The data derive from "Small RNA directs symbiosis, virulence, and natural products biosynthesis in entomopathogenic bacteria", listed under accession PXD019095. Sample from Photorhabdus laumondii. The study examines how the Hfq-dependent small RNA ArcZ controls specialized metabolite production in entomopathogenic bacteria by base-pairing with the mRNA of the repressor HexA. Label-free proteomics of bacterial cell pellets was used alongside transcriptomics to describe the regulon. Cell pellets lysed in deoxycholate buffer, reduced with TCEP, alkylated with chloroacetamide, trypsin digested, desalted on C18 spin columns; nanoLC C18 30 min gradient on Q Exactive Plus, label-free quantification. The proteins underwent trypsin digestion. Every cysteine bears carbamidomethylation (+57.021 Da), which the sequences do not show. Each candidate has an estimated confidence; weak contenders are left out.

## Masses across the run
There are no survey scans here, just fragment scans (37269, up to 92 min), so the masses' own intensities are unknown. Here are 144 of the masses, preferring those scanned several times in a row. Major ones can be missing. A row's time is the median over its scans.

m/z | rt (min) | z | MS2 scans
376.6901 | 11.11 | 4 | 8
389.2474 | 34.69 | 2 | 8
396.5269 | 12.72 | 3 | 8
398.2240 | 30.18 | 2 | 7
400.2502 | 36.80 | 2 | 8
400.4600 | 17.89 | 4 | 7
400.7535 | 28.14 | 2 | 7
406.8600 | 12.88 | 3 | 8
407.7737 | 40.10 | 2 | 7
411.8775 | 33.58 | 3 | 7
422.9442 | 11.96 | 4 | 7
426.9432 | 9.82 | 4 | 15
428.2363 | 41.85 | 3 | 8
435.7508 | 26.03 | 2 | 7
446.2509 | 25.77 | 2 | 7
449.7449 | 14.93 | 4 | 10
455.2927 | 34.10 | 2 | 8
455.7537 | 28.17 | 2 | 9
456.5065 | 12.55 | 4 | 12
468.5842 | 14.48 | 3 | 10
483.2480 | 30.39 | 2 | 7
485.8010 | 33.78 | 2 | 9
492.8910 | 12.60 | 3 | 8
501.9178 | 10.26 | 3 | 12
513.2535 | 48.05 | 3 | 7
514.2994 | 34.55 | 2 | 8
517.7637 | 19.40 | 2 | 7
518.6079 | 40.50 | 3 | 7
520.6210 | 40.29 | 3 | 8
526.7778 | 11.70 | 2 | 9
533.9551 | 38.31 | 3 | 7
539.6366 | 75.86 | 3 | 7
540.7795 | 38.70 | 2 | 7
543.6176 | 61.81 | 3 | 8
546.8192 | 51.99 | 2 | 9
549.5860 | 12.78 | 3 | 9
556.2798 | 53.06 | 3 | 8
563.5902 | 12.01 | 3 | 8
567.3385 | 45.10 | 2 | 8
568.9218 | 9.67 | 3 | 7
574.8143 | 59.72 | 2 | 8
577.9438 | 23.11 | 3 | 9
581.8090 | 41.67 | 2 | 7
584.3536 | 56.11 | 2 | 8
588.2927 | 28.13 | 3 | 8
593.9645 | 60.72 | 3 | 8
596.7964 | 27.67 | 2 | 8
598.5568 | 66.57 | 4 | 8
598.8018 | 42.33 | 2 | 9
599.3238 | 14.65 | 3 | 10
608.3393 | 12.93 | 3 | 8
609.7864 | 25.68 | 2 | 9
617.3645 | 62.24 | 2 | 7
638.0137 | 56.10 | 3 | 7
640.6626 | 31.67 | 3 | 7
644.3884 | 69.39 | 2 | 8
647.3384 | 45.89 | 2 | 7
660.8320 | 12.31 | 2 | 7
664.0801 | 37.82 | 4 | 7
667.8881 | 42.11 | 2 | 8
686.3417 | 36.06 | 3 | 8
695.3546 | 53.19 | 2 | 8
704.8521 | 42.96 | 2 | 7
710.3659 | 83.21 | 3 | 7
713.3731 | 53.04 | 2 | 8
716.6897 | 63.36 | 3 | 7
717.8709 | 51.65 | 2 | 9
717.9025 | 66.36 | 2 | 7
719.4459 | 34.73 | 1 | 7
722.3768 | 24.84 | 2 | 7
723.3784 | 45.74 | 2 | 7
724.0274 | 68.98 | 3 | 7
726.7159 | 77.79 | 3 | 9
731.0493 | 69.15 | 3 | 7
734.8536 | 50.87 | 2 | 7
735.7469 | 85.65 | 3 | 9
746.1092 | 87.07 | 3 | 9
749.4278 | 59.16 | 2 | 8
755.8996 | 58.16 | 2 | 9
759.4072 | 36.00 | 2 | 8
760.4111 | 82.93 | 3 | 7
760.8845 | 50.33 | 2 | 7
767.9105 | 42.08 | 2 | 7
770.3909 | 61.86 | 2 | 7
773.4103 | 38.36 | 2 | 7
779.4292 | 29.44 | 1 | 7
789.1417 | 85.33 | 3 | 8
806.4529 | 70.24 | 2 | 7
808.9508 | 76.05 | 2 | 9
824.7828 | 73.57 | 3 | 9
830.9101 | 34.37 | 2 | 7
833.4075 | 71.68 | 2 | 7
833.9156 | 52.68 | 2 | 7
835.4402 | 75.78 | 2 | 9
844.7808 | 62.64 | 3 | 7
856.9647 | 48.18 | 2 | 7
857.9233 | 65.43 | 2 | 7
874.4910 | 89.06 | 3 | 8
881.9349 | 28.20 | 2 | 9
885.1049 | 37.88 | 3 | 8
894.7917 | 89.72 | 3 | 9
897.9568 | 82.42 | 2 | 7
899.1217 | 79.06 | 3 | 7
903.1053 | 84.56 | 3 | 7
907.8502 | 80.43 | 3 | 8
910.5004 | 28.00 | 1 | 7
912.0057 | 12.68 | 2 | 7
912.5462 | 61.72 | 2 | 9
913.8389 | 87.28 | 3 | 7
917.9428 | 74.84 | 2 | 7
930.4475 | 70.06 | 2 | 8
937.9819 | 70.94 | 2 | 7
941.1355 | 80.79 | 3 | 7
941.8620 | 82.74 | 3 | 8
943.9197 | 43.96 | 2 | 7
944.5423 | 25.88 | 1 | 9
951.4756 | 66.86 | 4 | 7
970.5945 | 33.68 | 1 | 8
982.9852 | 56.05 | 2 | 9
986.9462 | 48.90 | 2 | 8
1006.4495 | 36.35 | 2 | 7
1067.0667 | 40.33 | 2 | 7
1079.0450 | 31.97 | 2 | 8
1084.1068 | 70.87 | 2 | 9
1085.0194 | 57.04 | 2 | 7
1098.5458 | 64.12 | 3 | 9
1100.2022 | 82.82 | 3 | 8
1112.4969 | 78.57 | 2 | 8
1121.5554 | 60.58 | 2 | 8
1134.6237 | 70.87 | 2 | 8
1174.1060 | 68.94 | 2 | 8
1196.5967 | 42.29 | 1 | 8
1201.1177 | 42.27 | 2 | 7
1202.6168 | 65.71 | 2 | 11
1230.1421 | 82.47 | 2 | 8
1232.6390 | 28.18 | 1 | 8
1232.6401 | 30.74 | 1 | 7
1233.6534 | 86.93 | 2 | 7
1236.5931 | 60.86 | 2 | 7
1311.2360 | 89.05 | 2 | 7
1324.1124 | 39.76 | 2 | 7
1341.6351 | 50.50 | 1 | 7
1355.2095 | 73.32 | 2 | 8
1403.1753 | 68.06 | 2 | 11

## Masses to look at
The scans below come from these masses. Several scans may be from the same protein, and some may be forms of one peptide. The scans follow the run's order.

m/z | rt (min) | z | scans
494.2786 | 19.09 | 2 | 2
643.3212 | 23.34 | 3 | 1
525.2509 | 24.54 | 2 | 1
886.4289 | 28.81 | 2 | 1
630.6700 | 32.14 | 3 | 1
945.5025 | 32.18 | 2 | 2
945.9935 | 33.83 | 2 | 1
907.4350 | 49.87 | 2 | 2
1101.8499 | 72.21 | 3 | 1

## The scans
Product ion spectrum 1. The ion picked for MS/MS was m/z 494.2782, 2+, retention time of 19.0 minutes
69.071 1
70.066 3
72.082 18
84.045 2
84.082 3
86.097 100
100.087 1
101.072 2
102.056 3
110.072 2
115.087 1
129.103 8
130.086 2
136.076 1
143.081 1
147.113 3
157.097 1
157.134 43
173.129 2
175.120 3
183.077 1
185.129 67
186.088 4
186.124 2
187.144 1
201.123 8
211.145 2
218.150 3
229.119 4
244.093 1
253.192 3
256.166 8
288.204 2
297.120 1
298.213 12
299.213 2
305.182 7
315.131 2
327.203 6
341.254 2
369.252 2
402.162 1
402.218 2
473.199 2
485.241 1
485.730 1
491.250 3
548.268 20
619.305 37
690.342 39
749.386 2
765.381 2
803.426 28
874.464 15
What each peak is: imm. L/I at 86.097, b2 at 185.129, a2 at 157.134, y8 at 690.342, y7 at 619.305, y9 at 803.426, y6 at 548.268, y10 at 874.464, b3 at 298.213, y1-H2O at 129.103, y2-NH3 at 201.123, internal ALA at 256.166, y3 at 305.182, internal ALAA at 327.203, internal AGG at 186.088, imm. K-NH3 at 84.082, y1 at 147.113, y5 at 491.250, y2 at 218.150, imm. E at 102.056, b4 at 369.252, imm. E-H2O at 84.045, internal AGGE at 315.131, y9++ at 402.218, b3 M+1 at 299.213, a4 at 341.254, y1-NH3 at 130.086, internal AA at 143.081, internal GGE at 244.093, internal AA-CO at 115.087
Sequence: IALAAGGESAK [very high, 99%]
Source protein: DUF1471 domain-containing protein (GPY51_06520, A0A6L9JK75)

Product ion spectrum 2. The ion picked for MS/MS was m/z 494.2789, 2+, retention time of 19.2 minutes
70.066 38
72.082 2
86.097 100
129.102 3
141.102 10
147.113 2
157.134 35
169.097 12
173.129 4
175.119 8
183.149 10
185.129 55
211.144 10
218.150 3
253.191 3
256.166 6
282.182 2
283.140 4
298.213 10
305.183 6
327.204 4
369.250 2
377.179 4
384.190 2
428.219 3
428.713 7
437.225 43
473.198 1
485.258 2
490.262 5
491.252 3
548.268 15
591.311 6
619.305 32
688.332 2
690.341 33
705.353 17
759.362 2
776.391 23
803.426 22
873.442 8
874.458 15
Same precursor as scan 1 and at about the same time. Recurring here: scan 1's y1, y2, y3, y6, y7, y8, y9 and y10.
What each peak is: imm. L/I at 86.097, b2 at 185.129, a2 at 157.134, y8 at 690.341, y7 at 619.305, y9 at 803.426, y6 at 548.268, y10 at 874.458, b3 at 298.213, internal ALA at 256.166, y3 at 305.183, internal ALAA at 327.204, y1-H2O at 129.102, y2 at 218.150, y1 at 147.113, b4 at 369.250
Sequence: IALAAGGESAK [very high, 99%]
Source protein: DUF1471 domain-containing protein (GPY51_06520, A0A6L9JK75)

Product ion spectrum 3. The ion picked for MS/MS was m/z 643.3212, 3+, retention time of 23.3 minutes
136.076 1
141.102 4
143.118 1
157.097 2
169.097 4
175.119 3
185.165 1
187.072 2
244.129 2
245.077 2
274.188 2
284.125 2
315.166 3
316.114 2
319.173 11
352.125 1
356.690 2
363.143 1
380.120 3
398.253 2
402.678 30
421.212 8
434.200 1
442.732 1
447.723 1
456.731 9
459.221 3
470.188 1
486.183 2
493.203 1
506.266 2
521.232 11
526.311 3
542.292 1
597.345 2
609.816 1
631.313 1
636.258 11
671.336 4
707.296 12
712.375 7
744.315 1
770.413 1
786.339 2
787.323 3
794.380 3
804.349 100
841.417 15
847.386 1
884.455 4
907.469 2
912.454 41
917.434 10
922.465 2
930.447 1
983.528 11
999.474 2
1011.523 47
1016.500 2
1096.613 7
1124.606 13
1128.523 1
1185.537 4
What each peak is: y8 at 804.349, b9 at 1011.523, b8 at 912.454, y8++ at 402.678, b7 at 841.417, b10 at 1124.606, y7 at 707.296, a9 at 983.528, y6 at 636.258, y5 at 521.232, y3 at 319.173, y9 at 917.434, b8++ at 456.731, b7++ at 421.212, a10 at 1096.613, b6 at 712.375, internal PA-CO at 141.102, a8 at 884.455, internal PA at 169.097, y9++ at 459.221, b4 at 526.311, y1 at 175.119, y8-NH3 at 787.323, y10-NH3 at 999.474, b5 at 597.345, y8-H2O at 786.339, y10 at 1016.500, internal PADSD at 486.183, internal ADE at 316.114, b3 at 398.253, internal DE at 245.077, b6++ at 356.690, internal PAD at 284.125, internal AD at 187.072, b9++ at 506.266, b8-H2O++ at 447.723, y4 at 434.200
Sequence: RQIQADEAVIPADSDSGR [very high, 99%]
Source protein: DUF1471 domain-containing protein (GPY51_06520, A0A6L9JK75)

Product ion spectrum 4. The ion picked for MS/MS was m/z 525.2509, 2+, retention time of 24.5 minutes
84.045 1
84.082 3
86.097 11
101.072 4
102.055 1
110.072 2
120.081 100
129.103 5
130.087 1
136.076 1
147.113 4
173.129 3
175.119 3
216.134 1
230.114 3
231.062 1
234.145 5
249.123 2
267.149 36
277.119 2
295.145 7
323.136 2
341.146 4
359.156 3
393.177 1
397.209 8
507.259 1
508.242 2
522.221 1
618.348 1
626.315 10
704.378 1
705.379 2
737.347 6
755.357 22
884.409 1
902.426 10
What each peak is: imm. F at 120.081, a2 at 267.149, y6 at 755.357, y5 at 626.315, y7 at 902.426, y3 at 397.209, b2 at 295.145, y6-H2O at 737.347, y2 at 234.145, y1-H2O at 129.103, internal ETQ-H2O at 341.146, y1 at 147.113, imm. Q at 101.072, imm. K-NH3 at 84.082, internal TQ at 230.114, internal ETQ at 359.156, internal FE at 277.119, y4-NH3 at 508.242, internal FE-CO at 249.123, y1-NH3 at 130.087, imm. E at 102.055, imm. E-H2O at 84.045, imm. Y at 136.076, internal ETQY at 522.221, y2-H2O at 216.134, y7-H2O at 884.409, y4-H2O at 507.259, internal TQY at 393.177
Sequence: FFETQYSK [very high, 99%]
Source protein: DUF1471 domain-containing protein (GPY51_06520, A0A6L9JK75)

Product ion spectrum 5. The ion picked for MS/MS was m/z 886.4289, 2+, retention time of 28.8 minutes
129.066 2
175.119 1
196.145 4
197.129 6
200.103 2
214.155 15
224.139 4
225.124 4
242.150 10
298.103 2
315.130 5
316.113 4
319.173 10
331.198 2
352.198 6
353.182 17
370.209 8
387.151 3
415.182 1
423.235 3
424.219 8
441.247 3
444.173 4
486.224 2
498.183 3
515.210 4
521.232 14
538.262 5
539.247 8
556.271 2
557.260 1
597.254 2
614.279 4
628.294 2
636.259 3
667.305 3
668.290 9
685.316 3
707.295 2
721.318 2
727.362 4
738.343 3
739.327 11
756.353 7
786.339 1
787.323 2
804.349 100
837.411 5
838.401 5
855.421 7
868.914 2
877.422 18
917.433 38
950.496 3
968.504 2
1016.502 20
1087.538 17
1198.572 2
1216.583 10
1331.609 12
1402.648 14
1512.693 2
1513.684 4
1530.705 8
Compared with scan 3, the neutral mass is about 156.10 Da lighter. Recurring here: scan 3's y1, y3, y5, y6, y7, y8, y9 and y10. Shifted by that mass: scan 3's b3 to 242.150 (b2 here), b4 to 370.209 (b3 here), b5 to 441.247 (b4 here), b6 to 556.271 (b5 here), b7 to 685.316 (b6 here).
What each peak is: y8 at 804.349, y9 at 917.433, y10 at 1016.502, precursor-H2O++ at 877.422, b3-NH3 at 353.182, y11 at 1087.538, a2 at 214.155, y5 at 521.232, y14 at 1402.648, y13 at 1331.609, b7-NH3 at 739.327, y12 at 1216.583, y3 at 319.173, b2 at 242.150, b6-NH3 at 668.290, y15 at 1530.705, b5-NH3 at 539.247, b3 at 370.209, b4-NH3 at 424.219, b8 at 855.421, b7 at 756.353, b3-H2O at 352.198, b5-H2O at 538.262, b8-H2O at 837.411, internal QAD at 315.130, b8-NH3 at 838.401, b2-H2O at 224.139, internal ADE at 316.113, y15-NH3 at 1513.684, internal QADE at 444.173, b2-NH3 at 225.124, b9-H2O at 950.496, b7-H2O at 738.343, b6 at 685.316, b6-H2O at 667.305, y6 at 636.259, internal ADEA at 387.151, b4 at 441.247, b4-H2O at 423.235, b5 at 556.271, y8-NH3 at 787.323, y7 at 707.295, internal ADE-H2O at 298.103, internal QA at 200.103, b9 at 968.504, y12-H2O at 1198.572, y15-H2O at 1512.693, y8-H2O at 786.339, internal DEAV at 415.182, y1 at 175.119
Sequence: QIQADEAVIPADSDSGR [very high, 99%]
Source protein: DUF1471 domain-containing protein (GPY51_06520, A0A6L9JK75)

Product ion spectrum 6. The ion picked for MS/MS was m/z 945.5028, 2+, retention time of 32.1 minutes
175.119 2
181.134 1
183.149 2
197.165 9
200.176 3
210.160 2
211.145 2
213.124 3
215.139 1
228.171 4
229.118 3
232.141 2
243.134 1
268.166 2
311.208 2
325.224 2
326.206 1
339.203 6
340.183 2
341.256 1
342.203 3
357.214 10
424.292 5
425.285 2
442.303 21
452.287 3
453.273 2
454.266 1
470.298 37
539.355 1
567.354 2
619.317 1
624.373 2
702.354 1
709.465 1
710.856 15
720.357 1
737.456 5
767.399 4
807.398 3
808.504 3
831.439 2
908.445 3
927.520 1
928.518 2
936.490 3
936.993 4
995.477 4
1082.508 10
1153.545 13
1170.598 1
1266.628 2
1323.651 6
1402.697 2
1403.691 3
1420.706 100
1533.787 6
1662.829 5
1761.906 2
What each peak is: y15 at 1420.706, b4 at 470.298, a4 at 442.303, y15++ at 710.856, y12 at 1153.545, b3 at 357.214, y11 at 1082.508, y14 at 1323.651, y16 at 1533.787, b3-H2O at 339.203, y17 at 1662.829, b7 at 737.456, precursor-NH3++ at 936.993, y16++ at 767.399, b2 at 228.171, y10 at 995.477, y15-H2O M+1 at 1403.691, b4-H2O at 452.287, precursor-H2O++ at 936.490, internal VE at 229.118, a2 at 200.176, y9 at 908.445, internal VEI at 342.203, y8 at 807.398, y15-H2O at 1402.697, internal IPG at 268.166, y13 at 1266.628, y1 at 175.119, b4-NH3 at 453.273, b2-H2O at 210.160, y2 at 232.141, b6 at 624.373, y18 at 1761.906, b5 at 567.354, b2-NH3 at 211.145, b3-NH3 at 340.183, internal EI-CO at 215.139, internal EI at 243.134, a5 at 539.355, a7 at 709.465, y6 at 619.317, y7-H2O at 702.354
Sequence: KVEIPGLASSTSTSNSVGR [very high, 99%]
Source protein: DUF1471 domain-containing protein (GPY51_06520, A0A6L9JK75)

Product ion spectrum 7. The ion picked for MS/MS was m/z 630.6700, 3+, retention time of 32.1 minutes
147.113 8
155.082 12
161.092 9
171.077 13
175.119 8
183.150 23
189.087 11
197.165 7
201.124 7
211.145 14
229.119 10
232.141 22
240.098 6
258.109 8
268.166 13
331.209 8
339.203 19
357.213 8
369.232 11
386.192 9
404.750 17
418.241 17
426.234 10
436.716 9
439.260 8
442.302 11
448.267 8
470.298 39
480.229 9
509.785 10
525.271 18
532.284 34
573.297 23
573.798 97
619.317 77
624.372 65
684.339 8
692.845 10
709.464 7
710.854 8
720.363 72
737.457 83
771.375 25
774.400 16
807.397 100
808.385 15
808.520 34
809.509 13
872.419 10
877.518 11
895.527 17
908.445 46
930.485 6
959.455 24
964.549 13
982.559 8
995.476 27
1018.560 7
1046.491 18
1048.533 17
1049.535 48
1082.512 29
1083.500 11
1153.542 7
The same neutral mass as scan 6, in a different charge state and at about the same time. Shared peaks include scan 6's y2, y6, y8, y9, y10, y11, y12 and y15++.
What each peak is: y8 at 807.397, b7 at 737.457, y6 at 619.317, y7 at 720.363, b6 at 624.372, y9 at 908.445, b4 at 470.298, y5 at 532.284, y11 at 1082.512, y10 at 995.476, y2 at 232.141, b3-H2O at 339.203, b9 at 895.527, y4 at 418.241, b8++ at 404.750, b2-NH3 at 211.145, internal IPG at 268.166, b10-H2O at 964.549, internal ST-H2O at 171.077, internal PG at 155.082, b7++ at 369.232, a4 at 442.302, internal ST at 189.087, y11 M+1 at 1083.500, b9-H2O at 877.518, internal PGLAS at 426.234, internal VE at 229.119, internal ST-CO at 161.092, b3 at 357.213, b10 at 982.559, y1 at 175.119, y3 at 331.209, y15++ at 710.854, b9++ at 448.267, b9-H2O++ at 439.260, a7 at 709.464, y12 at 1153.542, internal VE-CO at 201.124
Sequence: KVEIPGLASSTSTSNSVGR [very high, 99%]
Source protein: DUF1471 domain-containing protein (GPY51_06520, A0A6L9JK75)

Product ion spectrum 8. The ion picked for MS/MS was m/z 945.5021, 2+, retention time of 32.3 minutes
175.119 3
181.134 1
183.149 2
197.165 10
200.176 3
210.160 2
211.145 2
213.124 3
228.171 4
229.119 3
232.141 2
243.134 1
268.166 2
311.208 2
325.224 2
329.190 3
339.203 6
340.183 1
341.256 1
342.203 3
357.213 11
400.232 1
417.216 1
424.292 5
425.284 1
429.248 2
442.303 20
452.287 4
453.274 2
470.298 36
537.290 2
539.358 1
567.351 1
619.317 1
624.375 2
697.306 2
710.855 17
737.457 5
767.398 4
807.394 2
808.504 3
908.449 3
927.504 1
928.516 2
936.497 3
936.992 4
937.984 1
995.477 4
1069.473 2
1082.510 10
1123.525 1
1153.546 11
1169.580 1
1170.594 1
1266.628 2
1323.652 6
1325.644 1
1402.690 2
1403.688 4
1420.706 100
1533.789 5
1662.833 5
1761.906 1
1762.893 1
The same precursor as scan 6 and at about the same time. The peaks in common include scan 6's y13, y14, y15, y15++, y16, y16++, y17 and y18.
What each peak is: y15 at 1420.706, b4 at 470.298, a4 at 442.303, y15++ at 710.855, y12 at 1153.546, b3 at 357.213, y11 at 1082.510, y14 at 1323.652, b3-H2O at 339.203, y17 at 1662.833, y16 at 1533.789, b7 at 737.457, precursor-NH3++ at 936.992, b2 at 228.171, y10 at 995.477, y16++ at 767.398, b4-H2O at 452.287, y15-NH3 at 1403.688, internal VE at 229.119, precursor-H2O++ at 936.497, internal VEI at 342.203, a2 at 200.176, y1 at 175.119, y9 at 908.449, y8 at 807.394, internal IPG at 268.166, y2 at 232.141, y15-H2O at 1402.690, b4-NH3 at 453.274, y13 at 1266.628, b2-H2O at 210.160, b6 at 624.375, b2-NH3 at 211.145, y18 M+1 at 1762.893, y6 at 619.317, internal EIP at 340.183, b5 at 567.351, y18 at 1761.906, y4-H2O at 400.232, internal EI at 243.134, a5 at 539.358
Sequence: KVEIPGLASSTSTSNSVGR [very high, 99%]
Source protein: DUF1471 domain-containing protein (GPY51_06520, A0A6L9JK75)

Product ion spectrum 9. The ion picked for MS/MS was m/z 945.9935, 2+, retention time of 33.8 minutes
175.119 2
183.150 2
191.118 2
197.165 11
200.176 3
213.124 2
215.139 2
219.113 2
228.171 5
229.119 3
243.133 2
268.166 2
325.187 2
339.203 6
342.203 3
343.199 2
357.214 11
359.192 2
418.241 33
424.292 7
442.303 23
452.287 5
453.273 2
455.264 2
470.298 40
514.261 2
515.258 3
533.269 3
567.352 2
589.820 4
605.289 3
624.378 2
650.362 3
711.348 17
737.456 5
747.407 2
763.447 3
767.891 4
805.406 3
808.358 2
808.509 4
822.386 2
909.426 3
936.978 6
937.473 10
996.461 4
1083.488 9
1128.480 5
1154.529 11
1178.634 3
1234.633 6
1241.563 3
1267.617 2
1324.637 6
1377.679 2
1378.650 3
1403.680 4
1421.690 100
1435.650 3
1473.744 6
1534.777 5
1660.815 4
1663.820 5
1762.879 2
Relative to scan 6, this peptide measures about 0.98 Da heavier. Shared peaks include that scan's b2, b3, b4, b5, b6, b7 and y1. Moved by the same mass: scan 6's y9 to 909.426, y10 to 996.461, y11 to 1083.488, y12 to 1154.529, y13 to 1267.617.
What each peak is: y15 at 1421.690, b4 at 470.298, y4 at 418.241, a4 at 442.303, y15++ at 711.348, y12 at 1154.529, b3 at 357.214, precursor-NH3++ at 937.473, y11 at 1083.488, b3-H2O at 339.203, b15 at 1473.744, y14 at 1324.637, y16 at 1534.777, y17 at 1663.820, b7 at 737.456, b2 at 228.171, b4-H2O at 452.287, y10 at 996.461, y16++ at 767.891, y15-H2O at 1403.680, y5 at 533.269, internal VE at 229.119, internal VEI at 342.203, a2 at 200.176, y9 at 909.426, y5-H2O at 515.258, y13 at 1267.617, internal IPG at 268.166, internal LASS at 359.192, b4-NH3 at 453.273, internal EI at 243.133, b5 at 567.352, b6 at 624.378, y18 at 1762.879, y1 at 175.119, internal EI-CO at 215.139
Sequence: KVEIPGLASSTSTSN(+0.98)SVGR [very high, 99%]
Source protein: DUF1471 domain-containing protein (GPY51_06520, A0A6L9JK75)

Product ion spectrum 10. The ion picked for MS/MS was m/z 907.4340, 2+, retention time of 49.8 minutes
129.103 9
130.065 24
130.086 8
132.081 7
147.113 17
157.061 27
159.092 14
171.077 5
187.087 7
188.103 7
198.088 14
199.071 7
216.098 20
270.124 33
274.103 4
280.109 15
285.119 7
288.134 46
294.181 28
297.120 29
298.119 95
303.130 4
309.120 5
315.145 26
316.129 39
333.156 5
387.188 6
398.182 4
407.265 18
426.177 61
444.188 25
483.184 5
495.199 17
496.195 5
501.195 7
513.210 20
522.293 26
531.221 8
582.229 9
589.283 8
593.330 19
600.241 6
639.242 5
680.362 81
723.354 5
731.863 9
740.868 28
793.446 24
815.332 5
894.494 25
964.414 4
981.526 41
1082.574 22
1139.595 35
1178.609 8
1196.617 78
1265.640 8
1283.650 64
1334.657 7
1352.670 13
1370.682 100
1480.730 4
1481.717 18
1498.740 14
What each peak is: y14 at 1370.682, b2-H2O at 298.119, y6 at 680.362, y12 at 1196.617, y13 at 1283.650, b3-H2O at 426.177, a2 at 288.134, y9 at 981.526, b2 at 316.129, y11 at 1139.595, y15-H2O++ at 740.868, y2 at 294.181, internal WQ at 315.145, y4 at 522.293, b3 at 444.188, y8 at 894.494, y7 at 793.446, y10 at 1082.574, b4-H2O at 513.210, internal QS at 216.098, y5 at 593.330, y15-NH3 at 1481.717, y3 at 407.265, y1 at 147.113, internal QS-H2O at 198.088, imm. W at 159.092, y15 at 1498.740, y14-H2O at 1352.670, y1-H2O at 129.103, y1-NH3 at 130.086, b4 at 531.221, y13-H2O at 1265.640, y12-H2O at 1178.609, internal QSS-H2O at 285.119, internal QS-CO at 188.103, internal ISAD at 387.188, b5-H2O at 600.241, b8-H2O at 815.332, y15-H2O at 1480.730, internal SAD at 274.103, internal QSS at 303.130
Sequence: EWQSSGGTSTISADLFK [very high, 99%]
Source protein: DUF1471 domain-containing protein (GPY51_06520, A0A6L9JK75)

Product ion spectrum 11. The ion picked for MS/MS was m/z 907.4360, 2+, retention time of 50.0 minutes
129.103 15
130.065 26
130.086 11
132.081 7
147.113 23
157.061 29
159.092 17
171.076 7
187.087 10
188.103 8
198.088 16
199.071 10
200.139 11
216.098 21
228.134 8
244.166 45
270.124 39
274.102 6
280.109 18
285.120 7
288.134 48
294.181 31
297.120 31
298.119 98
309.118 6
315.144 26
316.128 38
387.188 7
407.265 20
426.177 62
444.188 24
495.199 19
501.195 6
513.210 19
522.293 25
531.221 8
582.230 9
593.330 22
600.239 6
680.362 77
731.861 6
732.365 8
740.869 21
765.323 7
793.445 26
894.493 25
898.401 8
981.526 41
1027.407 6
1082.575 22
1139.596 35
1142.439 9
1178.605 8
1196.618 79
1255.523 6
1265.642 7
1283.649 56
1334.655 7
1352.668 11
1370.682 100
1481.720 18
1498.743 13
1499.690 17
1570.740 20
Same precursor as scan 10 and at about the same time. The peaks in common include scan 10's y8, y9, y10, y11, y12, y13, y14 and y15.
What each peak is: y14 at 1370.682, b2-H2O at 298.119, y12 at 1196.618, y6 at 680.362, b3-H2O at 426.177, y13 at 1283.649, a2 at 288.134, y9 at 981.526, b2 at 316.128, y11 at 1139.596, y2 at 294.181, internal WQ at 315.144, y7 at 793.445, y4 at 522.293, y8 at 894.493, b3 at 444.188, y1 at 147.113, y10 at 1082.575, y5 at 593.330, y15-H2O++ at 740.869, internal QS at 216.098, y3 at 407.265, b4-H2O at 513.210, y15-NH3 at 1481.720, imm. W at 159.092, internal QS-H2O at 198.088, y1-H2O at 129.103, y15 at 1498.743, y14-H2O at 1352.668, y1-NH3 at 130.086, y12-H2O at 1178.605, internal QS-CO at 188.103, b4 at 531.221, y13-H2O at 1265.642, internal ISAD at 387.188, b5-H2O at 600.239, internal SAD at 274.102
Sequence: EWQSSGGTSTISADLFK [very high, 99%]
Source protein: DUF1471 domain-containing protein (GPY51_06520, A0A6L9JK75)
Likely co-fragmented peptide: QVSPFLDFDCGENSAK [z=2] - b2 at 228.134, y7 at 765.323, y9 at 1027.407, y10 at 1142.439, y11 at 1255.523

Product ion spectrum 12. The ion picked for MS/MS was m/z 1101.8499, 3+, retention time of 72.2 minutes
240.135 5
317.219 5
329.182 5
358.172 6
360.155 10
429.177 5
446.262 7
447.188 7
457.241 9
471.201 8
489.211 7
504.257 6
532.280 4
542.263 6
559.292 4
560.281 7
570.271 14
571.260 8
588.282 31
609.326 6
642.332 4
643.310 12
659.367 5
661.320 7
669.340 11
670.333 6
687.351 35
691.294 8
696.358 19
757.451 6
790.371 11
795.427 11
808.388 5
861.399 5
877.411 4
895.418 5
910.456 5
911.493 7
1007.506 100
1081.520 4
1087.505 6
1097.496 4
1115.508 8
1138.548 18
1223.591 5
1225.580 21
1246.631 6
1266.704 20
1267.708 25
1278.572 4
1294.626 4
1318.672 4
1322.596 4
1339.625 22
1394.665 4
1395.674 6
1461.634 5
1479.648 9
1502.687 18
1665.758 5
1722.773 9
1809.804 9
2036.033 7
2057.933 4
What each peak is: y9 at 1007.506, b7 at 687.351, b6 at 588.282, y12 at 1339.625, y11 at 1225.580, y6 at 696.358, y10 at 1138.548, y13 at 1502.687, b6-H2O at 570.271, y7 at 795.427, b7-H2O at 669.340, internal PFD at 360.155, b5 at 457.241, y15 at 1722.773, y16 at 1809.804, b6-NH3 at 571.260, internal PDVSYE at 691.294, internal PFDS at 447.188, a6 at 560.281, internal PFDSIT at 661.320, y4 at 446.262, y5 at 609.326, b7-H2O M+1 at 670.333, internal SAAQ at 358.172, y9++ at 504.257, b4 at 329.182, b3-H2O at 240.135, y8 at 910.456, y14 at 1665.758, y3 at 317.219, y18 at 2057.933, y12-NH3 at 1322.596
Sequence: VSAAQMVPFDSITFSGYYNSMPDVSYEVAK [very high, 99%]
Source protein: DUF1471 domain-containing protein (GPY51_06520, A0A6L9JK75)

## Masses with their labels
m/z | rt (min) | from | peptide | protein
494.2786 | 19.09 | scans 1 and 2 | IALAAGGESAK | DUF1471 domain-containing protein (A0A6L9JK75)
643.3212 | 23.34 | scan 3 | RQIQADEAVIPADSDSGR | DUF1471 domain-containing protein (A0A6L9JK75)
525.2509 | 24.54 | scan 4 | FFETQYSK | DUF1471 domain-containing protein (A0A6L9JK75)
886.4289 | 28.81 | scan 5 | QIQADEAVIPADSDSGR | DUF1471 domain-containing protein (A0A6L9JK75)
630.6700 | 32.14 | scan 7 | KVEIPGLASSTSTSNSVGR | DUF1471 domain-containing protein (A0A6L9JK75)
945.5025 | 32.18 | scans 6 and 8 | KVEIPGLASSTSTSNSVGR | DUF1471 domain-containing protein (A0A6L9JK75)
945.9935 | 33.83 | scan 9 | KVEIPGLASSTSTSN(+0.98)SVGR | DUF1471 domain-containing protein (A0A6L9JK75)
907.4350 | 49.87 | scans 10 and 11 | EWQSSGGTSTISADLFK | DUF1471 domain-containing protein (A0A6L9JK75)
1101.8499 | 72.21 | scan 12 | VSAAQMVPFDSITFSGYYNSMPDVSYEVAK | DUF1471 domain-containing protein (A0A6L9JK75)

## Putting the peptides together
- Scans 1, 2, 3, 4, 5, 6, 7, 8, 9, 10, 11 and 12: 7 peptides of DUF1471 domain-containing protein (GPY51_06520, A0A6L9JK75). These scans cover residues 182-237, 257-286 and 301-317 of its 317 residues.